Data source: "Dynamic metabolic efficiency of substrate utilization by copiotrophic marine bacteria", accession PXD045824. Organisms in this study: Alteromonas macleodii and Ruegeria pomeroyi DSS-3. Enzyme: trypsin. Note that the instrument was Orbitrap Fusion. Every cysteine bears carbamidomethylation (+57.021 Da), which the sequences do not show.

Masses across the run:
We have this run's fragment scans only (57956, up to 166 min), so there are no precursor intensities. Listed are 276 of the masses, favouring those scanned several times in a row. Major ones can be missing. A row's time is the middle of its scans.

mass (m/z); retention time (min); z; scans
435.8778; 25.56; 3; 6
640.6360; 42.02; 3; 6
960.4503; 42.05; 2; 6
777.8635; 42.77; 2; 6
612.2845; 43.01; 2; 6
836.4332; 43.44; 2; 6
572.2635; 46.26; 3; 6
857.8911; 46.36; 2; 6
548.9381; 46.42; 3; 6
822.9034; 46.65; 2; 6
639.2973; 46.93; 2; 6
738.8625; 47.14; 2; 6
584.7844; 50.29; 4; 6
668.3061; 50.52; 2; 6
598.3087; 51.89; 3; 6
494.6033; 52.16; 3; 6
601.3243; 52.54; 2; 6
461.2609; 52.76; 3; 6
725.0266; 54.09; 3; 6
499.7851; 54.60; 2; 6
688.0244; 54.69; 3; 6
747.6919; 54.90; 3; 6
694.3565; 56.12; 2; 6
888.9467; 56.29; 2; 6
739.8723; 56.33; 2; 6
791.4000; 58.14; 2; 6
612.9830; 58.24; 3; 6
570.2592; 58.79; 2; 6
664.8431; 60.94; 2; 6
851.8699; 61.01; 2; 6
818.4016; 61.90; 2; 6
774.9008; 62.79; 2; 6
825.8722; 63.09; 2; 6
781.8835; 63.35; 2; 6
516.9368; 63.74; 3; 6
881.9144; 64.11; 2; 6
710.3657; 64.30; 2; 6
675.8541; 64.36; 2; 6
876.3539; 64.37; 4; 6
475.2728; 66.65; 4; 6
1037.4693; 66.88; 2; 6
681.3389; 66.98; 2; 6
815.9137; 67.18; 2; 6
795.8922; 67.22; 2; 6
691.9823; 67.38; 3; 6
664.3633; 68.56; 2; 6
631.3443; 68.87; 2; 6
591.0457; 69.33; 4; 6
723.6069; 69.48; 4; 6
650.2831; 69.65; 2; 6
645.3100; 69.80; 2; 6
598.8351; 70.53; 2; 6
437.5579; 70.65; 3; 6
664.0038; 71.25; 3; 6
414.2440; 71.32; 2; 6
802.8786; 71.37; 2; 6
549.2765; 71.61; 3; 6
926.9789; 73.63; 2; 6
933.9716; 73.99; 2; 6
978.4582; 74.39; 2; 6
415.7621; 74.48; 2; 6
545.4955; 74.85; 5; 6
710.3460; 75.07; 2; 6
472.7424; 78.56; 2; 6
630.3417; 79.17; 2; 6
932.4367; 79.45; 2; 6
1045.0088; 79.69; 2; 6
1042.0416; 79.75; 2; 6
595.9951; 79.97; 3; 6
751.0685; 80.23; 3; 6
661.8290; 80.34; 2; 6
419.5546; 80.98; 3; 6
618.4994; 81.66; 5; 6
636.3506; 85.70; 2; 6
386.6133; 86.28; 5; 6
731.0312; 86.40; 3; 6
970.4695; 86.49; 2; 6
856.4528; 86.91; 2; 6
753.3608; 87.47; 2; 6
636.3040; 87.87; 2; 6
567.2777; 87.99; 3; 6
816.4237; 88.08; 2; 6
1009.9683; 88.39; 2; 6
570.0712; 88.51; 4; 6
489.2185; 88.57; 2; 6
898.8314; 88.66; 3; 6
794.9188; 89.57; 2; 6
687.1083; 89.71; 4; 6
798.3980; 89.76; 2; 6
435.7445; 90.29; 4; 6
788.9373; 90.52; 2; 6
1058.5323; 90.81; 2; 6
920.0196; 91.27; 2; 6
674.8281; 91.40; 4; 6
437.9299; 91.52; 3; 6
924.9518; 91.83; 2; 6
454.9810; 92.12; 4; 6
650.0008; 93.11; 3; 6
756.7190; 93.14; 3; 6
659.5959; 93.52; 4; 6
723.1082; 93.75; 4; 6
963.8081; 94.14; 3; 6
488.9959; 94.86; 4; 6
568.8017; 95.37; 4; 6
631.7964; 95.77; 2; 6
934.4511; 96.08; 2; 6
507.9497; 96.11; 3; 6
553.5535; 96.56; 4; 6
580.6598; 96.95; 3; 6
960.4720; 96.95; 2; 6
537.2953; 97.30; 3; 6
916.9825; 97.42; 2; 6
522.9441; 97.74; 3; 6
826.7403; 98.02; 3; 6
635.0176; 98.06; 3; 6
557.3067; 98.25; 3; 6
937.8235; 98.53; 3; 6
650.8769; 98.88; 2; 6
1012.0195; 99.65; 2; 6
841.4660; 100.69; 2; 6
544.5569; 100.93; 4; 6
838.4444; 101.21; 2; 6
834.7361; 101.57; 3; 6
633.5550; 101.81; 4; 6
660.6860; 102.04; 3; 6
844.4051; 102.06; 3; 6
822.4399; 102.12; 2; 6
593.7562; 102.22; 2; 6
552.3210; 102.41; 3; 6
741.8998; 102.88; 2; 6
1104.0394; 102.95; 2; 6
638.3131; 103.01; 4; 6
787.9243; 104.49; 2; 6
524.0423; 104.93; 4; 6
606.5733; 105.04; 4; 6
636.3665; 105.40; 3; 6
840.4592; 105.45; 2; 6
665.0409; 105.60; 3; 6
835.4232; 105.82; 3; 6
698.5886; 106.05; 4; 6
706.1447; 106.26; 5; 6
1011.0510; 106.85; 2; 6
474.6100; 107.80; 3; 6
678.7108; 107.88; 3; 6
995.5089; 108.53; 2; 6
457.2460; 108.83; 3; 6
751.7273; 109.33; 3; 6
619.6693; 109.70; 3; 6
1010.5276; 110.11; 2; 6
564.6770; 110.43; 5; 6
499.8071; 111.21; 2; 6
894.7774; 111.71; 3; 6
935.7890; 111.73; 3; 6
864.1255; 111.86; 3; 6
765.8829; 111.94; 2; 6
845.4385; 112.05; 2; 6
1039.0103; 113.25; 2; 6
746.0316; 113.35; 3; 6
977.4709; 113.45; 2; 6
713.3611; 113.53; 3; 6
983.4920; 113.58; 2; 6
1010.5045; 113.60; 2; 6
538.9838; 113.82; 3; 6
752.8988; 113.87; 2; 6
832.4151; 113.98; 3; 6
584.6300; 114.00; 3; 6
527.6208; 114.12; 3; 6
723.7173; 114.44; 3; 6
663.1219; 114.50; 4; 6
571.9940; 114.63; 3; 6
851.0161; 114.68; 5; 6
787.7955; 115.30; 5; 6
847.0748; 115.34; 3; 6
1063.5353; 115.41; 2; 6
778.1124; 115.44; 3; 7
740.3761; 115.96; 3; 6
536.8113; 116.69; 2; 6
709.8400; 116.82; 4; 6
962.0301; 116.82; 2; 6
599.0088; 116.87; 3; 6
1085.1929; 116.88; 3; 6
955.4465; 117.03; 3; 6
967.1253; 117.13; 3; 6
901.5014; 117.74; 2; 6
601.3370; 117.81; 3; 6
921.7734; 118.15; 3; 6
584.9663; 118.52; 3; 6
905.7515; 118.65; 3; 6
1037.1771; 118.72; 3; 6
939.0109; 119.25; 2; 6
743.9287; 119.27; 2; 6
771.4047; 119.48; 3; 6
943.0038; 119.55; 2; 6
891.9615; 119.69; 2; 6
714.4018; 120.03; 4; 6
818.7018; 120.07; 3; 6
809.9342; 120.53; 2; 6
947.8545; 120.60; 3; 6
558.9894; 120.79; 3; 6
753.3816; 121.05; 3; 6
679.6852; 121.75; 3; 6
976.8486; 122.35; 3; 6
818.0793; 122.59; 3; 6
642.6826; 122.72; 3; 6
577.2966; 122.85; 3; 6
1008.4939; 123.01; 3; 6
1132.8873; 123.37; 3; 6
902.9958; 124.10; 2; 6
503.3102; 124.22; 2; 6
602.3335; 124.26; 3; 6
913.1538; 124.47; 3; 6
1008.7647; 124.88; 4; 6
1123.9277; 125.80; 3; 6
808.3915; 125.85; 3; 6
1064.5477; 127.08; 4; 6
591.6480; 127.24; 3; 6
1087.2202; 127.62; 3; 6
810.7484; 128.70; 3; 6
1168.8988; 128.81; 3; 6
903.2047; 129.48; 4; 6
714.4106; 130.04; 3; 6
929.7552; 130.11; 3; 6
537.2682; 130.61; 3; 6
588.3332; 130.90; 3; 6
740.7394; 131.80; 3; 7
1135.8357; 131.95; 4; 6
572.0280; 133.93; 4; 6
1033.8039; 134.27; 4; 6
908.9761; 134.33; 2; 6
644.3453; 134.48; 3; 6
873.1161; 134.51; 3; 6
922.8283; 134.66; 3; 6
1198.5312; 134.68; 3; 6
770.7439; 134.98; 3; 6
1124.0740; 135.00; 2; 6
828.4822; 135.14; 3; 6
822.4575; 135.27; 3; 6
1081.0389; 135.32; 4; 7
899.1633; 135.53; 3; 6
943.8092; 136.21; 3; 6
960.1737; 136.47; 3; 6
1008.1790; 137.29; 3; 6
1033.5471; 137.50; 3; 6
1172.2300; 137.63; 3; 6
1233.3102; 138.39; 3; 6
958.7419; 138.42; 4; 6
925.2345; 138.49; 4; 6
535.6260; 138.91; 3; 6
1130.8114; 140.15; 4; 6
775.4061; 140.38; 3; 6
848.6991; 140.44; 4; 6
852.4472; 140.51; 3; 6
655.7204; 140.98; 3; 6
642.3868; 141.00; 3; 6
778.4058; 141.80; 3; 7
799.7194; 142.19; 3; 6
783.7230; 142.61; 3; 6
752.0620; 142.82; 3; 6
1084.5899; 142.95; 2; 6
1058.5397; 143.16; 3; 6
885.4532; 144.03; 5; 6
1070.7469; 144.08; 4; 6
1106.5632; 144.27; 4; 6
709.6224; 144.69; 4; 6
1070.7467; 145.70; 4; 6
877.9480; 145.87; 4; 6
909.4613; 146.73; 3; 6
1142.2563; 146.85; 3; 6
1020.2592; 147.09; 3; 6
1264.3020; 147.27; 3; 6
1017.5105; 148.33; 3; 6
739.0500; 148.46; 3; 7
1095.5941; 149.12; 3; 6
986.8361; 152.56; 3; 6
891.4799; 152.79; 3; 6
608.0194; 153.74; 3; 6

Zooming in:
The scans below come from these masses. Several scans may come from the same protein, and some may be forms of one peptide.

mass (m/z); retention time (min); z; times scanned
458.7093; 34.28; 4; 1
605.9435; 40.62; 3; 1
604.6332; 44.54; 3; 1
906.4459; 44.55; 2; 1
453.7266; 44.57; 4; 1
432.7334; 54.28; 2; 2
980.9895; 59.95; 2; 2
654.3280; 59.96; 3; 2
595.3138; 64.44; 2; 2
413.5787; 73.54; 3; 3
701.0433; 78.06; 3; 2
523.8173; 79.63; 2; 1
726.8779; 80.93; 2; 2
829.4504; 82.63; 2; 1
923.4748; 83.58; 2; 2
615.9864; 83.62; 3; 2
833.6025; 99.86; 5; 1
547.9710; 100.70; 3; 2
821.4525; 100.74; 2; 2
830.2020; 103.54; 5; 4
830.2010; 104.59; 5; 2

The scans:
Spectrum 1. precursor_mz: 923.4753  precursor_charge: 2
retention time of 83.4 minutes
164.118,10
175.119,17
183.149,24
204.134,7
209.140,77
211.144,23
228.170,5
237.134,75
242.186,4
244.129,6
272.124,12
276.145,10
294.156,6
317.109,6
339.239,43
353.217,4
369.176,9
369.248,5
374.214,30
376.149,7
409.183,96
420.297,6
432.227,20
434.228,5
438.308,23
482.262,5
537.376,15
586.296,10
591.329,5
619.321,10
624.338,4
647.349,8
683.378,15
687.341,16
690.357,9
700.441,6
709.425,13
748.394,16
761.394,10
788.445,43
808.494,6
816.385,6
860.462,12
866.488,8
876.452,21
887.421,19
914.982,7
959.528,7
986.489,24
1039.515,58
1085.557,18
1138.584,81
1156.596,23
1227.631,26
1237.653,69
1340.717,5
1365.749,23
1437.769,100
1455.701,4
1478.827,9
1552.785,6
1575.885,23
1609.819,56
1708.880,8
Suggested sequence: HVGDPIAAVVAETPDQAR, 95%
What each peak is: 175.119 -> y_1, 183.149 -> PI-CO internal, 209.140 -> a_2, 211.144 -> PI internal, 237.134 -> b_2, 276.145 -> b_3-H2O, 294.156 -> b_3, 353.217 -> PIAA internal, 374.214 -> y_3, 409.183 -> b_4, 586.296 -> y_5, 591.329 -> a_6, 619.321 -> b_6, 687.341 -> y_6, 690.357 -> b_7, 761.394 -> b_8, 816.385 -> y_7, 860.462 -> b_9, 887.421 -> y_8, 959.528 -> b_10, 986.489 -> y_9, 1085.557 -> y_10, 1138.584 -> y_11-H2O, 1156.596 -> y_11, 1227.631 -> y_12, 1340.717 -> y_13, 1437.769 -> y_14, 1552.785 -> y_15, 1609.819 -> y_16, 1708.880 -> y_17
Likely also present: DGVPLKVVYQTSTNAVR (2+), giving 272.124 -> b_3, 369.176 -> b_4, 482.262 -> b_5, 647.349 -> y_6, 709.425 -> b_7, 748.394 -> y_7, 808.494 -> b_8, 876.452 -> y_8, 1039.515 -> y_9, 1237.653 -> y_11, 1365.749 -> y_12, 1478.827 -> y_13, 1575.885 -> y_14

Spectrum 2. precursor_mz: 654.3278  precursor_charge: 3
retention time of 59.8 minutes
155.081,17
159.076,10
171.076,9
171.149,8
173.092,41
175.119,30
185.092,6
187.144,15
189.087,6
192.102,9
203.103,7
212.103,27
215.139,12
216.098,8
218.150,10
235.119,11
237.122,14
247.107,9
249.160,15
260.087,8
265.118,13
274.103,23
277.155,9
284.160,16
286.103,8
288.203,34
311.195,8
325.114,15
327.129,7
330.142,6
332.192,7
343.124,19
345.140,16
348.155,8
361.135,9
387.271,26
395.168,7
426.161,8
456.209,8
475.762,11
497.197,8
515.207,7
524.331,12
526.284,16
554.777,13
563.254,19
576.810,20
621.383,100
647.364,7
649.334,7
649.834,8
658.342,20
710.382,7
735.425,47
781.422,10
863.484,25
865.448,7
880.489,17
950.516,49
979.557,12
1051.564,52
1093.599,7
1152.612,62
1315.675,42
Suggested sequence: ATGDSTLYTTSQNPHVIR, 99%
What each peak is: 155.081 -> b_2-H2O, 159.076 -> TG internal, 171.076 -> ST-H2O internal, 173.092 -> b_2, 175.119 -> y_1, 185.092 -> TT-H2O internal, 187.144 -> TL-CO internal, 189.087 -> ST internal, 203.103 -> TT internal, 212.103 -> b_3-H2O, 215.139 -> TL internal, 216.098 -> SQ internal, 235.119 -> PH internal, 237.122 -> YT-CO internal, 247.107 -> YT-H2O internal, 249.160 -> LY-CO internal, 260.087 -> GDS internal, 265.118 -> YT internal, 274.103 -> TGD internal, 277.155 -> LY internal, 288.203 -> y_2, 311.195 -> y_5++, 327.129 -> b_4-H2O, 330.142 -> SQN internal, 345.140 -> b_4, 361.135 -> TGDS internal, 387.271 -> y_3, 475.762 -> y_8++, 515.207 -> b_6-H2O, 524.331 -> y_4, 526.284 -> y_9++, 576.810 -> y_10++, 621.383 -> y_5, 649.334 -> y_11-H2O++, 649.834 -> y_11-NH3++, 658.342 -> y_11++, 735.425 -> y_6, 863.484 -> y_7, 950.516 -> y_8, 1051.564 -> y_9, 1152.612 -> y_10, 1315.675 -> y_11

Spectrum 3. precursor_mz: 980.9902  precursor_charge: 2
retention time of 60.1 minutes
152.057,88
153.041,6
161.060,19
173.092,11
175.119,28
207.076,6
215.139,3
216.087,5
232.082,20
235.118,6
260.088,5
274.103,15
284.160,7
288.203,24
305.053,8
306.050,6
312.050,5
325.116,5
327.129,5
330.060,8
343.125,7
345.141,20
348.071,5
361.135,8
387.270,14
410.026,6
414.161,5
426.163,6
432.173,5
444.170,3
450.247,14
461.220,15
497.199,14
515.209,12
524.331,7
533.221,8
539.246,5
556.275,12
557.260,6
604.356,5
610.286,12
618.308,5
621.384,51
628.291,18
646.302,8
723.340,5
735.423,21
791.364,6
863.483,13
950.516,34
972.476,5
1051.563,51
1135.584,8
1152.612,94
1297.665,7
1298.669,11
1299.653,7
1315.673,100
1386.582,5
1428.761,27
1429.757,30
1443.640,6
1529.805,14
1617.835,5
Same neutral mass as scan 2, at another charge and at about the same time. The peaks in common include scan 2's y_4, y_5, y_6, y_7, y_8, y_9, y_10 and y_11.
Suggested sequence: ATGDSTLYTTSQNPHVIR, 99%
What each peak is: 173.092 -> b_2, 175.119 -> y_1, 215.139 -> TL internal, 235.118 -> PH internal, 260.088 -> GDS internal, 274.103 -> TGD internal, 288.203 -> y_2, 327.129 -> b_4-H2O, 345.141 -> b_4, 361.135 -> TGDS internal, 387.270 -> y_3, 414.161 -> b_5-H2O, 432.173 -> b_5, 515.209 -> b_6-H2O, 524.331 -> y_4, 533.221 -> b_6, 604.356 -> y_5-NH3, 618.308 -> a_7, 621.384 -> y_5, 628.291 -> b_7-H2O, 646.302 -> b_7, 735.423 -> y_6, 791.364 -> b_8-H2O, 863.483 -> y_7, 950.516 -> y_8, 972.476 -> p-NH3++, 1051.563 -> y_9, 1135.584 -> y_10-NH3, 1152.612 -> y_10, 1297.665 -> y_11-H2O, 1298.669 -> y_11-H2O isotope, 1315.673 -> y_11, 1428.761 -> y_12, 1429.757 -> y_12 isotope, 1529.805 -> y_13

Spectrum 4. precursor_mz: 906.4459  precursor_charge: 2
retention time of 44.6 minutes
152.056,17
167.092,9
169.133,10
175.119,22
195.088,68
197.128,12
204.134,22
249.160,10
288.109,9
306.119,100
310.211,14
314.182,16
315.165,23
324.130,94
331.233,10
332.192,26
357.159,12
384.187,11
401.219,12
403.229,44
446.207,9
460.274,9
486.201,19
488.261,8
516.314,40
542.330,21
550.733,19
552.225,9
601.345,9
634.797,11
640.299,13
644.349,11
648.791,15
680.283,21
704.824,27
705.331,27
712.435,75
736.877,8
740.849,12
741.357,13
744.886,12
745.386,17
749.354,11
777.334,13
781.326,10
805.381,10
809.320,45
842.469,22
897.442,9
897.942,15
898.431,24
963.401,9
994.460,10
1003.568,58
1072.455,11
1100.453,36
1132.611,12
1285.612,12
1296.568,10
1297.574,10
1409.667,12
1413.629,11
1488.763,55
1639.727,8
Suggested sequence: HGEPMQEPGHPVLAQGK, 99%
What each peak is: 167.092 -> a_2, 169.133 -> PV-CO internal, 195.088 -> b_2, 197.128 -> PV internal, 204.134 -> y_2, 306.119 -> b_3-H2O, 310.211 -> PVL internal, 314.182 -> y_3-H2O, 315.165 -> y_3-NH3, 324.130 -> b_3, 332.192 -> y_3, 357.159 -> PMQ internal, 403.229 -> y_4, 486.201 -> EPMQ internal, 488.261 -> PGHPV internal, 516.314 -> y_5, 550.733 -> b_10++, 552.225 -> b_5, 601.345 -> PGHPVL internal, 648.791 -> b_12++, 680.283 -> b_6, 705.331 -> b_13++, 712.435 -> y_7, 740.849 -> b_14++, 741.357 -> b_14++ isotope, 744.886 -> y_14++, 745.386 -> y_14++ isotope, 781.326 -> a_7, 809.320 -> b_7, 897.442 -> p-H2O++, 897.942 -> p-NH3++, 963.401 -> b_9, 1003.568 -> y_10, 1072.455 -> a_10, 1100.453 -> b_10, 1132.611 -> y_11, 1296.568 -> b_12, 1297.574 -> b_12 isotope, 1409.667 -> b_13, 1488.763 -> y_14

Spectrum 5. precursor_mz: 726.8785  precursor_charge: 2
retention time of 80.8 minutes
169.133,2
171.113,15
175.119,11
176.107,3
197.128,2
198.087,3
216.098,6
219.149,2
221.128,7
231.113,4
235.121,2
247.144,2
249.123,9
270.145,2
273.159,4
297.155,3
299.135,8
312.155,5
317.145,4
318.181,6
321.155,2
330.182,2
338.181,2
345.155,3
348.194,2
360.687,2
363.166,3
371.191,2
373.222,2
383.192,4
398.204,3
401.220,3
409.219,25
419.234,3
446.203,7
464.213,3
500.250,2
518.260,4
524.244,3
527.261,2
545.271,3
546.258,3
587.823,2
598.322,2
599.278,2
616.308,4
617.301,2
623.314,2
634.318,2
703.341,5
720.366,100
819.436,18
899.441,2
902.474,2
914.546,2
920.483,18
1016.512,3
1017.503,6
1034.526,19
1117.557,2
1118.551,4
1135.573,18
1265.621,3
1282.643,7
Suggested sequence: AVFTNTVPVDAYR, 99%
What each peak is: 169.133 -> VP-CO internal, 171.113 -> b_2, 175.119 -> y_1, 197.128 -> VP internal, 198.087 -> TN-H2O internal, 216.098 -> TN internal, 219.149 -> VF-CO internal, 221.128 -> FT-CO internal, 231.113 -> FT-H2O internal, 247.144 -> VF internal, 249.123 -> FT internal, 299.135 -> TNT-H2O internal, 312.155 -> PVD internal, 317.145 -> TNT internal, 318.181 -> b_3, 321.155 -> y_2-NH3, 330.182 -> VFT-H2O internal, 338.181 -> y_2, 345.155 -> FTN-H2O internal, 348.194 -> VFT internal, 360.687 -> y_6++, 363.166 -> FTN internal, 383.192 -> PVDA internal, 401.220 -> b_4-H2O, 409.219 -> y_3, 464.213 -> FTNT internal, 524.244 -> y_4, 546.258 -> PVDAY internal, 616.308 -> b_6-H2O, 623.314 -> y_5, 634.318 -> b_6, 703.341 -> y_6-NH3, 720.366 -> y_6, 819.436 -> y_7, 902.474 -> y_8-H2O, 920.483 -> y_8, 1016.512 -> y_9-H2O, 1017.503 -> y_9-NH3, 1034.526 -> y_9, 1117.557 -> y_10-H2O, 1118.551 -> y_10-NH3, 1135.573 -> y_10, 1265.621 -> y_11-NH3, 1282.643 -> y_11

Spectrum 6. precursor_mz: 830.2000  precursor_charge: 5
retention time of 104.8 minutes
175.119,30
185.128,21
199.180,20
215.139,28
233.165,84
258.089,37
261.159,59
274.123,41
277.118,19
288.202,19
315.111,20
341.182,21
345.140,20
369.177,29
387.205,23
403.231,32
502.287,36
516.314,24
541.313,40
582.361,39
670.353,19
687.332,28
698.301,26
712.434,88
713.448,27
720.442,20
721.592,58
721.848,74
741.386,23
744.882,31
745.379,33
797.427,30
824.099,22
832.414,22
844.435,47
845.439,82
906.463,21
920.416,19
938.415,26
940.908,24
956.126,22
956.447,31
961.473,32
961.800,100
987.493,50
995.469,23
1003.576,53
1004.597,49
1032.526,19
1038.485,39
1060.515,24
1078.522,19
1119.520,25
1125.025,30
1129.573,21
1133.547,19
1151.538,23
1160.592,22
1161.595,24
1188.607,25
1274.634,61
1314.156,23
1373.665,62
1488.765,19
Against scan 4, the neutral mass is about 2335.09 Da heavier. Recurring here: scan 4's y_4, y_5, y_7, y_10, y_14 and y_14++.
Suggested sequence: IFTGADFEGVGGLPCGWQVTDKHGEPMQEPGHPVLAQGK, 90%
What each peak is: 233.165 -> a_2, 261.159 -> b_2, 315.111 -> PCG internal, 345.140 -> TGAD internal, 403.231 -> y_4, 502.287 -> y_10++, 516.314 -> y_5, 712.434 -> y_7, 744.882 -> y_14++, 745.379 -> y_14++ isotope, 920.416 -> b_9-H2O, 938.415 -> b_9, 961.473 -> y_18-H2O++, 961.800 -> y_26+++, 1003.576 -> y_10, 1078.522 -> y_20++, 1151.538 -> b_12, 1488.765 -> y_14

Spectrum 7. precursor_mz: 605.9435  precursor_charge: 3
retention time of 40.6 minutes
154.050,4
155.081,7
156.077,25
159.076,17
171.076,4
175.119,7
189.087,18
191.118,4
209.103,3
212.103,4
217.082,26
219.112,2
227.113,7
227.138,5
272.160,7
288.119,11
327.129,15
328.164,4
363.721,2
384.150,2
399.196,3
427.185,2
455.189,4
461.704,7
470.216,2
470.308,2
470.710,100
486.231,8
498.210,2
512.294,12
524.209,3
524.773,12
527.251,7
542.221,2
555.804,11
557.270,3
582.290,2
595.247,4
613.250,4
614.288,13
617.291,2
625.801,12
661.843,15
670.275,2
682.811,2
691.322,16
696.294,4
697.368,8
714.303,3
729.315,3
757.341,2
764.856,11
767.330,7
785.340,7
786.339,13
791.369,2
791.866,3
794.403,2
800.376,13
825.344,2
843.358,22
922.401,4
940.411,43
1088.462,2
Suggested sequence: SEAFMSDAHGRDHVTR, 99%
What each peak is: 175.119 -> y_1, 189.087 -> a_2, 217.082 -> b_2, 288.119 -> b_3, 512.294 -> y_4, 524.773 -> y_9++, 582.290 -> y_10++, 617.291 -> y_11-NH3++, 625.801 -> y_11++, 682.811 -> y_12-NH3++, 691.322 -> y_12++, 764.856 -> y_13++, 791.369 -> y_14-H2O++, 791.866 -> y_14-NH3++, 800.376 -> y_14++
Likely also present: SALPGGDGASATAH (2+), giving 156.077 -> y_1, 159.076 -> b_2, 227.113 -> y_2, 272.160 -> b_3, 399.196 -> y_4, 486.231 -> y_5, 557.270 -> y_6, 614.288 -> y_7, 729.315 -> y_8, 786.339 -> y_9, 843.358 -> y_10, 940.411 -> y_11

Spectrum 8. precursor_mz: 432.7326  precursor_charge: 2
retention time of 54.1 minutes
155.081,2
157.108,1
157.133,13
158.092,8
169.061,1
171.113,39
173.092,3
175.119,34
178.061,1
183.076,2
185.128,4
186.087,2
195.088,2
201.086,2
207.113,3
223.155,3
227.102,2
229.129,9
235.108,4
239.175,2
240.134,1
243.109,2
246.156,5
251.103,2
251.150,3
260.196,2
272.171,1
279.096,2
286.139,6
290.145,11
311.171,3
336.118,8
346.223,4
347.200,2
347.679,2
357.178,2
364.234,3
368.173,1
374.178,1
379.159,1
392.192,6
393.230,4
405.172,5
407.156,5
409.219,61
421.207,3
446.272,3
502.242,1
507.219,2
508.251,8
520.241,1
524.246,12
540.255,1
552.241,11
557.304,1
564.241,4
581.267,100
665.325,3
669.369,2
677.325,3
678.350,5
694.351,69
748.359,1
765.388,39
Suggested sequence: VAIGDYAR, 99%
What each peak is: 157.108 -> y_1-H2O, 157.133 -> AI-CO internal, 158.092 -> y_1-NH3, 171.113 -> b_2, 175.119 -> y_1, 185.128 -> AI internal, 207.113 -> YA-CO internal, 229.129 -> y_2-NH3, 235.108 -> YA internal, 246.156 -> y_2, 251.103 -> DY-CO internal, 279.096 -> DY internal, 286.139 -> IGD internal, 336.118 -> GDY internal, 347.679 -> y_6++, 357.178 -> AIGD internal, 392.192 -> y_3-NH3, 407.156 -> GDYA internal, 409.219 -> y_3, 507.219 -> y_4-NH3, 524.246 -> y_4, 564.241 -> y_5-NH3, 581.267 -> y_5, 677.325 -> y_6-NH3, 694.351 -> y_6, 748.359 -> y_7-NH3, 765.388 -> y_7

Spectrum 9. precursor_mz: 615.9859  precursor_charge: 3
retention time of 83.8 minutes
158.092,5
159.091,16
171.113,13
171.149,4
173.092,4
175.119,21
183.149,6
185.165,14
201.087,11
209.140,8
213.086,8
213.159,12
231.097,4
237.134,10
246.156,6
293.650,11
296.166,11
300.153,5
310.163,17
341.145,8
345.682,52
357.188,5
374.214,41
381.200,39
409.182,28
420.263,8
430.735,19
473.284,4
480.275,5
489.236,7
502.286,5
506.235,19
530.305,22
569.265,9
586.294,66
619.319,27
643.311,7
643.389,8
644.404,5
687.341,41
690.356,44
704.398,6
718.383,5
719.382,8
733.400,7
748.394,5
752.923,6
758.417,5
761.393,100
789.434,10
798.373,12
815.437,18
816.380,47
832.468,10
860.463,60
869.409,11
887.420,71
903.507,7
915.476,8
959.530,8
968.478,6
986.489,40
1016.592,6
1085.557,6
The same neutral mass as scan 1, at another charge and at about the same time. Shared peaks include scan 1's y_1, y_3, y_5, y_6, y_7, y_8, y_9 and y_10.
Suggested sequence: HVGDPIAAVVAETPDQAR, 99%
What each peak is: 158.092 -> y_1-NH3, 171.113 -> AV internal, 173.092 -> AE-CO internal, 175.119 -> y_1, 201.087 -> AE internal, 209.140 -> a_2, 213.086 -> DP internal, 231.097 -> ET internal, 237.134 -> b_2, 246.156 -> y_2, 293.650 -> y_5++, 300.153 -> VAE internal, 310.163 -> b_6++, 341.145 -> PDQ internal, 345.682 -> b_7++, 357.188 -> y_3-NH3, 374.214 -> y_3, 381.200 -> b_8++, 409.182 -> b_4, 430.735 -> b_9++, 489.236 -> y_4, 506.235 -> b_5, 569.265 -> y_5-NH3, 586.294 -> y_5, 619.319 -> b_6, 687.341 -> y_6, 690.356 -> b_7, 719.382 -> y_14++, 733.400 -> a_8, 761.393 -> b_8, 798.373 -> y_7-H2O, 816.380 -> y_7, 832.468 -> a_9, 860.463 -> b_9, 869.409 -> y_8-H2O, 887.420 -> y_8, 959.530 -> b_10, 968.478 -> y_9-H2O, 986.489 -> y_9, 1085.557 -> y_10
Likely also present: KVAEGTVTEIGDLGLNAR (3+), giving 473.284 -> y_4, 530.305 -> y_5, 643.389 -> y_6, 758.417 -> y_7, 815.437 -> y_8, 915.476 -> b_9

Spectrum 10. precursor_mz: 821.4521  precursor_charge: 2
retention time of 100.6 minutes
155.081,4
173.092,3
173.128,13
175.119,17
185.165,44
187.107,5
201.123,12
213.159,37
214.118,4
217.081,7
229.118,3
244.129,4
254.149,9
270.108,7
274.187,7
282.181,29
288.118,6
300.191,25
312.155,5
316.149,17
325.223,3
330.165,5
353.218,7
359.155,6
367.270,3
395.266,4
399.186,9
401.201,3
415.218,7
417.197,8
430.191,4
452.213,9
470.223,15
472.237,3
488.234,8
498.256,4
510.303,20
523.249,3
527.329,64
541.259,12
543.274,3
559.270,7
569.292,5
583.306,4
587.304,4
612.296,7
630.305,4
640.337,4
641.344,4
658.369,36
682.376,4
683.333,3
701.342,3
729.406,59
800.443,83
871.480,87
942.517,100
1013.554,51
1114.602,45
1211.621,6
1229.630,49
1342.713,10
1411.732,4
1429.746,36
Suggested sequence: IVSLDTAAAAAMPGVVR, 99%
What each peak is: 155.081 -> PG internal, 173.092 -> TA internal, 173.128 -> SL-CO internal, 175.119 -> y_1, 185.165 -> a_2, 187.107 -> VS internal, 201.123 -> SL internal, 213.159 -> b_2, 214.118 -> AAA internal, 217.081 -> DT internal, 229.118 -> LD internal, 244.129 -> TAA internal, 254.149 -> PGV internal, 270.108 -> DTA-H2O internal, 274.187 -> y_2, 282.181 -> b_3-H2O, 288.118 -> DTA internal, 300.191 -> b_3, 312.155 -> LDT-H2O internal, 316.149 -> SLD internal, 330.165 -> LDT internal, 353.218 -> PGVV internal, 359.155 -> DTAA internal, 395.266 -> b_4-H2O, 401.201 -> LDTA internal, 415.218 -> VSLD internal, 417.197 -> SLDT internal, 510.303 -> y_5-NH3, 527.329 -> y_5, 641.344 -> y_6-NH3, 658.369 -> y_6, 682.376 -> b_7-H2O, 729.406 -> y_7, 800.443 -> y_8, 871.480 -> y_9, 942.517 -> y_10, 1013.554 -> y_11, 1114.602 -> y_12, 1211.621 -> y_13-H2O, 1229.630 -> y_13, 1342.713 -> y_14, 1411.732 -> y_15-H2O, 1429.746 -> y_15

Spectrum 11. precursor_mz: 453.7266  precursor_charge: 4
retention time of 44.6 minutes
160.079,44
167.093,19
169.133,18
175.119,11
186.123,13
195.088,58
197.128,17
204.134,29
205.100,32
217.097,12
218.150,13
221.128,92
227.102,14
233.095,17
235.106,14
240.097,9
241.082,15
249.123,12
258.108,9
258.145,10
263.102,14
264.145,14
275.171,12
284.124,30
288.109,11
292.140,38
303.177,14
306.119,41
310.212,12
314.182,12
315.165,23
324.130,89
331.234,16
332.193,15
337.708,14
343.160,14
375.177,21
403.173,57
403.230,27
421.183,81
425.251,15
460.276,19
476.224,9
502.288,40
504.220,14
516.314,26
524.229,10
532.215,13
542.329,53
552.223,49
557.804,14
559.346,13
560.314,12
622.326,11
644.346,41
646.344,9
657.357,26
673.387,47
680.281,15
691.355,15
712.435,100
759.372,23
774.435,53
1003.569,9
The same neutral mass as scan 4, in a different charge state and at about the same time. The peaks in common include that scan's b_5, b_6, y_2, y_3, y_4, y_5, y_7 and y_10.
Suggested sequence: HGEPMQEPGHPVLAQGK, 99%
What each peak is: 167.093 -> a_2, 169.133 -> PV-CO internal, 186.123 -> y_2-H2O, 195.088 -> b_2, 197.128 -> PV internal, 204.134 -> y_2, 227.102 -> EP internal, 240.097 -> QE-H2O internal, 258.108 -> QE internal, 284.124 -> GEP internal, 292.140 -> PGH internal, 306.119 -> b_3-H2O, 310.212 -> PVL internal, 314.182 -> y_3-H2O, 315.165 -> y_3-NH3, 324.130 -> b_3, 332.193 -> y_3, 403.173 -> b_4-H2O, 403.230 -> y_4, 421.183 -> b_4, 425.251 -> y_8++, 502.288 -> y_10++, 516.314 -> y_5, 524.229 -> a_5, 552.223 -> b_5, 557.804 -> y_11-H2O++, 622.326 -> y_12-NH3++, 680.281 -> b_6, 712.435 -> y_7, 1003.569 -> y_10
Likely also present: MTNVELAK (2+), giving 218.150 -> y_2, 233.095 -> b_2, 331.234 -> y_3, 460.276 -> y_4, 559.346 -> y_5, 673.387 -> y_6, 759.372 -> b_7, 774.435 -> y_7

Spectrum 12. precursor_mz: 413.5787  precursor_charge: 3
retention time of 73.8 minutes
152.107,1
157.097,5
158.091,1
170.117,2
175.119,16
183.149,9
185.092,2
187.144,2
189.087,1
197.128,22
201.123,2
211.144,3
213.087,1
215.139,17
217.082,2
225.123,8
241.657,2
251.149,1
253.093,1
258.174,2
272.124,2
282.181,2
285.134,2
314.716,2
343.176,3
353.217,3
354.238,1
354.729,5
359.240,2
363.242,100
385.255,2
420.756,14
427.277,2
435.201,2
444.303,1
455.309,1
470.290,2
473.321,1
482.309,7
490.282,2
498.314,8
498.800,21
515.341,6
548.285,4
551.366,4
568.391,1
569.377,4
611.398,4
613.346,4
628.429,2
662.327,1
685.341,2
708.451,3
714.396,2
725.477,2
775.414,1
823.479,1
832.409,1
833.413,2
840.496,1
Suggested sequence: ELGVDPIALRR, 99%
What each peak is: 157.097 -> GV internal, 158.091 -> y_1-NH3, 175.119 -> y_1, 183.149 -> PI-CO internal, 185.092 -> DP-CO internal, 211.144 -> PI internal, 213.087 -> DP internal, 215.139 -> a_2, 225.123 -> b_2-H2O, 258.174 -> y_4++, 272.124 -> GVD internal, 282.181 -> PIA internal, 314.716 -> y_5++, 354.729 -> y_6-NH3++, 363.242 -> y_6++, 420.756 -> y_7++, 427.277 -> y_3-NH3, 444.303 -> y_3, 470.290 -> y_8++, 490.282 -> y_9-NH3++, 498.314 -> y_4-NH3, 498.800 -> y_9++, 515.341 -> y_4, 551.366 -> PIALR internal, 611.398 -> y_5-NH3, 628.429 -> y_5, 708.451 -> y_6-NH3, 725.477 -> y_6, 823.479 -> y_7-NH3, 840.496 -> y_7
Likely also present: SSEVFHLMER (3+), giving 435.201 -> y_3, 548.285 -> y_4, 685.341 -> y_5, 832.409 -> y_6

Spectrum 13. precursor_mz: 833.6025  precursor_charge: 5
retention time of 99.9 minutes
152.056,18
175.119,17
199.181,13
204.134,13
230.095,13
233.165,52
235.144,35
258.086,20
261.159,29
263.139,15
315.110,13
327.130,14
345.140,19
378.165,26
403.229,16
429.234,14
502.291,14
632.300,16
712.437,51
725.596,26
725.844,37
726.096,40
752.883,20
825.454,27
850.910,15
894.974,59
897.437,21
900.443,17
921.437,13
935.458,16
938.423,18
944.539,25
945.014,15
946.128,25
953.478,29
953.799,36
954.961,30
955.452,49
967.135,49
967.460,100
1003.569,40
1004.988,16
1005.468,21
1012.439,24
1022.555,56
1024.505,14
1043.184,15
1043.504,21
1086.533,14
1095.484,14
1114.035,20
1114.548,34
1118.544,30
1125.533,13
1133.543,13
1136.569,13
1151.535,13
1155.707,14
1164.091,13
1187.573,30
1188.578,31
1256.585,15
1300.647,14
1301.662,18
Suggested sequence: IFTGADFEGVGGLPCGWQVTDKHGEPM[Oxidation]QEPGHPVLAQGK via the M+1 peak, 90%
What each peak is: 204.134 -> y_2, 233.165 -> a_2, 261.159 -> b_2, 315.110 -> PCG internal, 345.140 -> TGAD internal, 403.229 -> y_4, 502.291 -> y_10++, 712.437 -> y_7, 752.883 -> y_14++, 938.423 -> b_9, 967.135 -> y_26+++, 1003.569 -> y_10, 1086.533 -> y_20++, 1133.543 -> b_12-H2O, 1151.535 -> b_12, 1256.585 -> b_24-H2O++

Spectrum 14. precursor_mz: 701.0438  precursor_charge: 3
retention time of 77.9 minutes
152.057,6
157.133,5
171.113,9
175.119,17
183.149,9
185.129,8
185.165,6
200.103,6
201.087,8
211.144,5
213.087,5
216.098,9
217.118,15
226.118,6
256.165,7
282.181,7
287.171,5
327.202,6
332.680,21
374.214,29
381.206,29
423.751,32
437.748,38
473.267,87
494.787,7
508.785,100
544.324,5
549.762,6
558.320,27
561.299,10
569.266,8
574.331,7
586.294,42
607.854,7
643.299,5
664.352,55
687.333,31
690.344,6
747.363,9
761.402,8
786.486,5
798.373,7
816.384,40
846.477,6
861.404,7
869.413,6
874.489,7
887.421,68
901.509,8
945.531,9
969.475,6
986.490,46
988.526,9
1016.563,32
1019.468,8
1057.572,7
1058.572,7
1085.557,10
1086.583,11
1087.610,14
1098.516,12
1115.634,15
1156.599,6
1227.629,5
Relative to scan 1, the neutral mass is about 255.17 Da heavier. The peaks in common include that scan's y_3, y_5, y_7, y_8, y_9, y_10, y_11 and y_12. Shifted by that mass: that scan's b_4 to 664.352 (b_6 here), b_6 to 874.489 (b_8 here), b_7 to 945.531 (b_9 here), b_8 to 1016.563 (b_10 here), b_9 to 1115.634 (b_11 here).
Suggested sequence: VRHVGDPIAAVVAETPDQAR, 99%
What each peak is: 157.133 -> IA-CO internal, 171.113 -> AV internal, 175.119 -> y_1, 183.149 -> PI-CO internal, 185.129 -> IA internal, 200.103 -> QA internal, 201.087 -> AE internal, 211.144 -> PI internal, 213.087 -> DP internal, 256.165 -> IAA internal, 282.181 -> PIA internal, 332.680 -> b_6++, 374.214 -> y_3, 381.206 -> b_7++, 437.748 -> b_8++, 473.267 -> b_9++, 508.785 -> b_10++, 558.320 -> b_11++, 569.266 -> y_5-NH3, 586.294 -> y_5, 607.854 -> b_12++, 664.352 -> b_6, 761.402 -> b_7, 798.373 -> y_7-H2O, 816.384 -> y_7, 869.413 -> y_8-H2O, 874.489 -> b_8, 887.421 -> y_8, 945.531 -> b_9, 986.490 -> y_9, 1016.563 -> b_10, 1085.557 -> y_10, 1115.634 -> b_11, 1156.599 -> y_11, 1227.629 -> y_12
Likely also present: TGGVNADVIALSQR (2+), giving 216.098 -> b_3, 574.331 -> y_5, 786.486 -> y_7, 901.509 -> y_8, 1086.583 -> y_10

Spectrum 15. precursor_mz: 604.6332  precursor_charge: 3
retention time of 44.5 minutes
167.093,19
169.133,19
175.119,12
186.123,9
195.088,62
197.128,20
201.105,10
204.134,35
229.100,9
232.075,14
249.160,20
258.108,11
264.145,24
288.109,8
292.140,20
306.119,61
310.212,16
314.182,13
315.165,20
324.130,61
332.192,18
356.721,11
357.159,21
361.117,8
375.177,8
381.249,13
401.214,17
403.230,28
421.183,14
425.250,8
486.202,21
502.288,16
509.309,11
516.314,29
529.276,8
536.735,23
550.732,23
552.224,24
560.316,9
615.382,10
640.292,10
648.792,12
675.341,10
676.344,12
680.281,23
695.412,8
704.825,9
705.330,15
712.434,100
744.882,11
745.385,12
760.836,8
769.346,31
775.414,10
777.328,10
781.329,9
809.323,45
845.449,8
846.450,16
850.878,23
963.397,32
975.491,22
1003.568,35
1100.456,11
Same neutral mass as scan 11, in a different charge state and at about the same time. Shared peaks include that scan's y_2, y_3, y_4, y_5, y_7, y_8++, y_10 and y_10++.
Suggested sequence: HGEPMQEPGHPVLAQGK, 99%
What each peak is: 167.093 -> a_2, 169.133 -> PV-CO internal, 186.123 -> y_2-H2O, 195.088 -> b_2, 197.128 -> PV internal, 201.105 -> PM-CO internal, 204.134 -> y_2, 229.100 -> PM internal, 258.108 -> QE internal, 292.140 -> PGH internal, 306.119 -> b_3-H2O, 310.212 -> PVL internal, 314.182 -> y_3-H2O, 315.165 -> y_3-NH3, 324.130 -> b_3, 332.192 -> y_3, 356.721 -> y_7++, 357.159 -> PMQ internal, 381.249 -> PVLA internal, 403.230 -> y_4, 421.183 -> b_4, 425.250 -> y_8++, 486.202 -> EPMQ internal, 502.288 -> y_10++, 509.309 -> PVLAQ internal, 516.314 -> y_5, 550.732 -> b_10++, 552.224 -> b_5, 615.382 -> y_6, 648.792 -> b_12++, 680.281 -> b_6, 695.412 -> y_7-NH3, 705.330 -> b_13++, 712.434 -> y_7, 744.882 -> y_14++, 745.385 -> y_14++ isotope, 781.329 -> a_7, 809.323 -> b_7, 963.397 -> b_9, 1003.568 -> y_10, 1100.456 -> b_10
Likely also present: ACEAVDQGLSR (2+), giving 175.119 -> y_1, 232.075 -> b_2, 361.117 -> b_3, 560.316 -> y_5, 675.341 -> y_6, 845.449 -> y_8

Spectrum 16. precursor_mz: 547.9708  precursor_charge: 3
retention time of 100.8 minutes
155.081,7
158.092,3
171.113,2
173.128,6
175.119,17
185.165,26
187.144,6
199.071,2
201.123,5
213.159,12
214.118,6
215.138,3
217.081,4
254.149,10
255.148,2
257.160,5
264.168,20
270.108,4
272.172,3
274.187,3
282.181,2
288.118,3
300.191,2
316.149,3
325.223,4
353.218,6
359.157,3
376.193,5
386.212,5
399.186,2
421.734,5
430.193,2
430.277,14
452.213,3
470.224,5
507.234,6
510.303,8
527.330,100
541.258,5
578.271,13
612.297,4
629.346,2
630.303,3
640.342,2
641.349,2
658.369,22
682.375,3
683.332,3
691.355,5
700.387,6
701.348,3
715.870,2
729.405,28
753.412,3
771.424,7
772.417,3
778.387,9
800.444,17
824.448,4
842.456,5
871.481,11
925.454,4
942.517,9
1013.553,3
Same neutral mass as scan 10, in a different charge state and at about the same time. Shared peaks include scan 10's y_2, y_5, y_6, y_7, y_8, y_9, y_10 and y_11.
Suggested sequence: IVSLDTAAAAAMPGVVR, 99%
What each peak is: 155.081 -> PG internal, 158.092 -> y_1-NH3, 173.128 -> SL-CO internal, 175.119 -> y_1, 185.165 -> a_2, 199.071 -> DT-H2O internal, 201.123 -> SL internal, 213.159 -> b_2, 214.118 -> AAA internal, 217.081 -> DT internal, 254.149 -> PGV internal, 257.160 -> y_2-NH3, 264.168 -> y_5++, 270.108 -> DTA-H2O internal, 274.187 -> y_2, 282.181 -> b_3-H2O, 288.118 -> DTA internal, 300.191 -> b_3, 316.149 -> SLD internal, 353.218 -> PGVV internal, 359.157 -> DTAA internal, 430.277 -> y_4, 510.303 -> y_5-NH3, 527.330 -> y_5, 629.346 -> b_6, 641.349 -> y_6-NH3, 658.369 -> y_6, 682.375 -> b_7-H2O, 700.387 -> b_7, 729.405 -> y_7, 753.412 -> b_8-H2O, 771.424 -> b_8, 800.444 -> y_8, 824.448 -> b_9-H2O, 842.456 -> b_9, 871.481 -> y_9, 942.517 -> y_10, 1013.553 -> y_11

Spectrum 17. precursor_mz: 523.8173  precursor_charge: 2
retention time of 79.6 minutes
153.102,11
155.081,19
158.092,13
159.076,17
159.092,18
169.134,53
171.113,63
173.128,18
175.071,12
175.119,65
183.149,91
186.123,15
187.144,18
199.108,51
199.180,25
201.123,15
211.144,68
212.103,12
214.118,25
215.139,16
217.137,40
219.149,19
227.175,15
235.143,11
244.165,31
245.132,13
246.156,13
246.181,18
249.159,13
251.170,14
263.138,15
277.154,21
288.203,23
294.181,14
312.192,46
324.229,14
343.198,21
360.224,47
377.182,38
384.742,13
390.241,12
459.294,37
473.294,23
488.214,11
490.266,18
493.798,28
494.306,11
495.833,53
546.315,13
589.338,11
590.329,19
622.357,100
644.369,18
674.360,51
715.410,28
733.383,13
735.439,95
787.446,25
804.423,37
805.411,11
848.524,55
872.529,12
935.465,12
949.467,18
Suggested sequence: TPLIYVNVK, 99%
What each peak is: 171.113 -> a_2, 199.108 -> b_2, 246.181 -> y_2, 294.181 -> b_3-H2O, 312.192 -> b_3, 324.229 -> PLI internal, 343.198 -> y_3-NH3, 360.224 -> y_3, 377.182 -> YVN internal, 390.241 -> LIY internal, 459.294 -> y_4, 473.294 -> y_8++, 490.266 -> IYVN internal, 622.357 -> y_5, 735.439 -> y_6, 848.524 -> y_7

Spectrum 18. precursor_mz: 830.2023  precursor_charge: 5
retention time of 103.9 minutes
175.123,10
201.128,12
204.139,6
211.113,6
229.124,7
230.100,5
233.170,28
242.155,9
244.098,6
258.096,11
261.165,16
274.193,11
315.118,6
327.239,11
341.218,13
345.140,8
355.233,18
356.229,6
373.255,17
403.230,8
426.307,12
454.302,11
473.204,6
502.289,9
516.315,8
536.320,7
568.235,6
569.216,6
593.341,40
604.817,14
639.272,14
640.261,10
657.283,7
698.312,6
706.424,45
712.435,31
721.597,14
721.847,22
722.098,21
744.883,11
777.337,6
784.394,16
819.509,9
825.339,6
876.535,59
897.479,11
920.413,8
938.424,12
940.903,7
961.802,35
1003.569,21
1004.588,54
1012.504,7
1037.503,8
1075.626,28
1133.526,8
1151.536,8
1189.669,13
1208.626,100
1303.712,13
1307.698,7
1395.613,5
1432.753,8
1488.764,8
Same precursor as scan 6. The peaks in common include scan 6's y_4, y_5, y_7, y_10, y_10++, y_14, y_14++ and y_26+++.
Suggested sequence: IFTGADFEGVGGLPCGWQVTDKHGEPMQEPGHPVLAQGK, 60%
What each peak is: 403.230 -> y_4, 502.289 -> y_10++, 516.315 -> y_5, 712.435 -> y_7, 744.883 -> y_14++, 920.413 -> b_9-H2O, 938.424 -> b_9, 961.802 -> y_26+++, 1003.569 -> y_10, 1037.503 -> b_10, 1133.526 -> b_12-H2O, 1151.536 -> b_12, 1488.764 -> y_14

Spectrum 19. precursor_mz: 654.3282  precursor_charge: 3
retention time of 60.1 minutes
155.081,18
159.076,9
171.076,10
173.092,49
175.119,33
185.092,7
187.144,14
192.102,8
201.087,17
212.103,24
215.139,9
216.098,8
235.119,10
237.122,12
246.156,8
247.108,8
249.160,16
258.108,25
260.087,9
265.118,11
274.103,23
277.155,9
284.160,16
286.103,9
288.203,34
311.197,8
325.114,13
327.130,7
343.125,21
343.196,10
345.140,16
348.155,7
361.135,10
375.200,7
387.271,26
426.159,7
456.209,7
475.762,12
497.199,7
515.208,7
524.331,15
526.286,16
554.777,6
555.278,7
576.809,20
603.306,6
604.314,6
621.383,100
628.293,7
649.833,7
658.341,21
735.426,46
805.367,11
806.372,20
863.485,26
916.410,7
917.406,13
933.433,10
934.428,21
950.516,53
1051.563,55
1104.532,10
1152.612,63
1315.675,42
Same precursor as scan 2 and at about the same time. Recurring here: scan 2's y_8, y_8++, y_9, y_9++, y_10, y_10++, y_11 and y_11++.
Suggested sequence: ATGDSTLYTTSQNPHVIR, 99%
What each peak is: 155.081 -> b_2-H2O, 159.076 -> TG internal, 173.092 -> b_2, 175.119 -> y_1, 187.144 -> TL-CO internal, 212.103 -> b_3-H2O, 215.139 -> TL internal, 216.098 -> SQ internal, 235.119 -> PH internal, 237.122 -> YT-CO internal, 247.108 -> YT-H2O internal, 249.160 -> LY-CO internal, 260.087 -> GDS internal, 265.118 -> YT internal, 274.103 -> TGD internal, 277.155 -> LY internal, 288.203 -> y_2, 311.197 -> y_5++, 327.130 -> b_4-H2O, 345.140 -> b_4, 361.135 -> TGDS internal, 387.271 -> y_3, 475.762 -> y_8++, 515.208 -> b_6-H2O, 524.331 -> y_4, 526.286 -> y_9++, 576.809 -> y_10++, 621.383 -> y_5, 628.293 -> b_7-H2O, 649.833 -> y_11-NH3++, 658.341 -> y_11++, 735.426 -> y_6, 863.485 -> y_7, 950.516 -> y_8, 1051.563 -> y_9, 1152.612 -> y_10, 1315.675 -> y_11

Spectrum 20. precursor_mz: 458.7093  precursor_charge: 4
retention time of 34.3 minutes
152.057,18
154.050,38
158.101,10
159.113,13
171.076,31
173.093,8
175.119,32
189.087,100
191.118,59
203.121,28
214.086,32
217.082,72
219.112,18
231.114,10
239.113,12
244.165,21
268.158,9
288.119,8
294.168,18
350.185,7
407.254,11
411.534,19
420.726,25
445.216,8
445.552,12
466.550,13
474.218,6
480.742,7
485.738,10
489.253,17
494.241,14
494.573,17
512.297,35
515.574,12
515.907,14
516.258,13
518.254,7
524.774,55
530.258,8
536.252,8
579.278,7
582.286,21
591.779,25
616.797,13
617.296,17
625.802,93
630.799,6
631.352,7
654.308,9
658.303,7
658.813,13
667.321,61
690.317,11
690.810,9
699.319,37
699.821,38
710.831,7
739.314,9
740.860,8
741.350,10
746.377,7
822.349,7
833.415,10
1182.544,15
Against scan 7, the neutral mass is about 16.00 Da heavier. Recurring here: that scan's b_2, b_3, y_1, y_4, y_9++, y_10++ and y_11++. Moved by the same mass, divided by the ion's charge: that scan's y_12++ to 699.319.
Suggested sequence: SEAFM[Oxidation]SDAHGRDHVTR, 99%
What each peak is: 175.119 -> y_1, 189.087 -> a_2, 191.118 -> AF-CO internal, 217.082 -> b_2, 219.112 -> AF internal, 288.119 -> b_3, 350.185 -> y_9+++, 420.726 -> y_7++, 466.550 -> y_12+++, 480.742 -> y_8-NH3++, 489.253 -> y_8++, 512.297 -> y_4, 515.574 -> y_13+++, 515.907 -> y_13+++ isotope, 516.258 -> y_9-NH3++, 524.774 -> y_9++, 582.286 -> y_10++, 616.797 -> y_11-H2O++, 617.296 -> y_11-NH3++, 625.802 -> y_11++, 667.321 -> y_12-CH4SO++, 690.317 -> y_12-H2O++, 690.810 -> y_12-NH3++, 699.319 -> y_12++, 699.821 -> y_12++ isotope

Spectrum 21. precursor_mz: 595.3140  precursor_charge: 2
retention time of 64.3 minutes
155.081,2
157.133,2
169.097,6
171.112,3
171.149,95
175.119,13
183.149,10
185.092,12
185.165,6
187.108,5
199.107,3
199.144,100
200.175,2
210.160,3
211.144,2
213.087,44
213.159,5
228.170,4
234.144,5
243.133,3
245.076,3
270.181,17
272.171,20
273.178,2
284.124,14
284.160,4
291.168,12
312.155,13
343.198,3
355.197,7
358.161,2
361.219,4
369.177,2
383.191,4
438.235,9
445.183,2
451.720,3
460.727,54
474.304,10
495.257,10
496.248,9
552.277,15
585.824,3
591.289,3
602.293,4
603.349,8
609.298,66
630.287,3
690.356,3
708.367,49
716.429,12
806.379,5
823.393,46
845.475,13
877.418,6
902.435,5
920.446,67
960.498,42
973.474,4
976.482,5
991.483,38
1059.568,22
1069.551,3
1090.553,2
Suggested sequence: VVAPDVGGGFGSK, 99%
What each peak is: 169.097 -> AP internal, 171.112 -> VA internal, 171.149 -> a_2, 185.092 -> PD-CO internal, 199.144 -> b_2, 213.087 -> PD internal, 234.144 -> y_2, 270.181 -> b_3, 284.124 -> APD internal, 291.168 -> y_3, 312.155 -> PDV internal, 369.177 -> PDVG internal, 383.191 -> VAPD internal, 438.235 -> y_4, 451.720 -> y_10-H2O++, 460.727 -> y_10++, 495.257 -> y_5, 496.248 -> y_11++, 552.277 -> y_6, 591.289 -> y_7-H2O, 609.298 -> y_7, 690.356 -> y_8-H2O, 708.367 -> y_8, 823.393 -> y_9, 902.435 -> y_10-H2O, 920.446 -> y_10, 973.474 -> y_11-H2O, 991.483 -> y_11, 1090.553 -> y_12
Likely also present: KVDELELSVR (2+), giving 175.119 -> y_1, 228.170 -> b_2, 343.198 -> b_3, 361.219 -> y_3, 474.304 -> y_4, 603.349 -> y_5, 716.429 -> y_6, 845.475 -> y_7, 960.498 -> y_8, 1059.568 -> y_9

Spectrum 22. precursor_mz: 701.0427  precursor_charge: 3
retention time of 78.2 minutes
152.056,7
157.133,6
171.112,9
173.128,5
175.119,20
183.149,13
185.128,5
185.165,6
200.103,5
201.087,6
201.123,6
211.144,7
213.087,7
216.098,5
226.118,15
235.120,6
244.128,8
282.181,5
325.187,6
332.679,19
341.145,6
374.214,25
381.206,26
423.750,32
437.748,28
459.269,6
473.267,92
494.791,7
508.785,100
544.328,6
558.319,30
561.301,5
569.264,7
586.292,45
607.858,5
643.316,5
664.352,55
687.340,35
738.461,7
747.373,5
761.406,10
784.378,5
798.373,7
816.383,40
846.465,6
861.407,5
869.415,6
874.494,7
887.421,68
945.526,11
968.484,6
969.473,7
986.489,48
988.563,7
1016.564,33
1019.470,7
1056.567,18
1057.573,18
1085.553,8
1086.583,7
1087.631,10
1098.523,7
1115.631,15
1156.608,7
Same precursor as scan 14 and at about the same time. Recurring here: that scan's b_12++, y_1, y_3, y_5, y_7, y_8, y_9 and y_10.
Suggested sequence: VRHVGDPIAAVVAETPDQAR, 99%
What each peak is: 157.133 -> IA-CO internal, 171.112 -> AV internal, 175.119 -> y_1, 183.149 -> PI-CO internal, 185.128 -> IA internal, 200.103 -> QA internal, 201.087 -> AE internal, 211.144 -> PI internal, 213.087 -> DP internal, 282.181 -> PIA internal, 332.679 -> b_6++, 341.145 -> PDQ internal, 374.214 -> y_3, 381.206 -> b_7++, 437.748 -> b_8++, 473.267 -> b_9++, 508.785 -> b_10++, 558.319 -> b_11++, 569.264 -> y_5-NH3, 586.292 -> y_5, 607.858 -> b_12++, 664.352 -> b_6, 687.340 -> y_6, 761.406 -> b_7, 798.373 -> y_7-H2O, 816.383 -> y_7, 869.415 -> y_8-H2O, 874.494 -> b_8, 887.421 -> y_8, 945.526 -> b_9, 968.484 -> y_9-H2O, 986.489 -> y_9, 988.563 -> a_10, 1016.564 -> b_10, 1085.553 -> y_10, 1087.631 -> a_11, 1115.631 -> b_11

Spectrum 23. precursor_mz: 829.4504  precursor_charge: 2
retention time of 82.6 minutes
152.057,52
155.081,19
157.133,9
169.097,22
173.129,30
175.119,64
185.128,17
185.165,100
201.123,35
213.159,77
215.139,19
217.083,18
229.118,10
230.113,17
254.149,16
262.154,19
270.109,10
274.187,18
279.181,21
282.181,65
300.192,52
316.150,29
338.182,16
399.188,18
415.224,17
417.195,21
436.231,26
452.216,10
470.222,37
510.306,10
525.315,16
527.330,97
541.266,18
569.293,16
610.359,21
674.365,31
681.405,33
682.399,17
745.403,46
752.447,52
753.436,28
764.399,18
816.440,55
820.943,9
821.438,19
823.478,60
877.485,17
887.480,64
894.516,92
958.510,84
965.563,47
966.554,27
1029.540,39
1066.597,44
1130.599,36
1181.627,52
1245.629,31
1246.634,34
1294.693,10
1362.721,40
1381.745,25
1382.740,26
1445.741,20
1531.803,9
Against scan 16, this peptide measures about 16.00 Da heavier. Shared peaks include that scan's b_2, b_3, y_1, y_2 and y_5. Moved by the same mass: that scan's y_6 to 674.365, y_7 to 745.403, y_8 to 816.440, y_9 to 887.480, y_10 to 958.510.
Suggested sequence: IVSLDTAAAAAM[Oxidation]PGVVR, 99%
What each peak is: 155.081 -> PG internal, 173.129 -> SL-CO internal, 175.119 -> y_1, 185.165 -> a_2, 201.123 -> SL internal, 213.159 -> b_2, 217.083 -> DT internal, 229.118 -> LD internal, 254.149 -> PGV internal, 274.187 -> y_2, 282.181 -> b_3-H2O, 300.192 -> b_3, 316.150 -> SLD internal, 417.195 -> SLDT internal, 510.306 -> y_5-NH3, 527.330 -> y_5, 674.365 -> y_6, 681.405 -> y_7-CH4SO, 745.403 -> y_7, 764.399 -> y_16-NH3++, 816.440 -> y_8, 820.943 -> p-NH3++, 823.478 -> y_9-CH4SO, 887.480 -> y_9, 894.516 -> y_10-CH4SO, 958.510 -> y_10, 1066.597 -> y_12-CH4SO, 1130.599 -> y_12, 1181.627 -> y_13-CH4SO, 1245.629 -> y_13, 1246.634 -> y_13 isotope, 1381.745 -> y_15-CH4SO, 1382.740 -> y_15-CH4SO isotope, 1445.741 -> y_15

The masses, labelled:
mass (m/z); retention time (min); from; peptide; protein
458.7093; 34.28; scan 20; SEAFM[Oxidation]SDAHGRDHVTR; coxL-1
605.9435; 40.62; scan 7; SEAFMSDAHGRDHVTR; coxL-1
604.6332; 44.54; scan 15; HGEPMQEPGHPVLAQGK; coxL-1
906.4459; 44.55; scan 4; HGEPMQEPGHPVLAQGK; coxL-1
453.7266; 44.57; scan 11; HGEPMQEPGHPVLAQGK; coxL-1
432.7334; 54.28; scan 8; VAIGDYAR; coxL-1
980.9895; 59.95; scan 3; ATGDSTLYTTSQNPHVIR; coxL-1
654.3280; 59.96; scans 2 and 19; ATGDSTLYTTSQNPHVIR; coxL-1
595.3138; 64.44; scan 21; VVAPDVGGGFGSK; coxL-1
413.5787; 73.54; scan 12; ELGVDPIALRR; coxL-1
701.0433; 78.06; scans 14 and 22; VRHVGDPIAAVVAETPDQAR; coxL-1
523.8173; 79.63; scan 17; TPLIYVNVK; coxL-1
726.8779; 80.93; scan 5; AVFTNTVPVDAYR; coxL-1
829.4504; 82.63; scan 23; IVSLDTAAAAAM[Oxidation]PGVVR; coxL-1
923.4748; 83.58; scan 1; HVGDPIAAVVAETPDQAR; coxL-1
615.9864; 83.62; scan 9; HVGDPIAAVVAETPDQAR; coxL-1
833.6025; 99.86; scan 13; IFTGADFEGVGGLPCGWQVTDKHGEPM[Oxidation]QEPGHPVLAQGK via the M+1 peak; coxL-1
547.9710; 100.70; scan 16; IVSLDTAAAAAMPGVVR; coxL-1
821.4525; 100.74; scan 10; IVSLDTAAAAAMPGVVR; coxL-1
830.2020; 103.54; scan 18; IFTGADFEGVGGLPCGWQVTDKHGEPMQEPGHPVLAQGK (uncertain); coxL-1, if the peptide is right
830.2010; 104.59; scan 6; IFTGADFEGVGGLPCGWQVTDKHGEPMQEPGHPVLAQGK; coxL-1

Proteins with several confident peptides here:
- Scans 1, 2, 3, 4, 5, 6, 7, 8, 9, 10, 11, 12, 13, 14, 15, 16, 17, 19, 20, 21, 22 and 23: 12 peptides of Carbon monoxide dehydrogenase, large subunit (coxL-1, Q5LT95). These scans cover residues 50-125, 206-231, 248-260, 288-303, 351-372 and 393-403 of its 788 residues. Scan 18 may belong here too.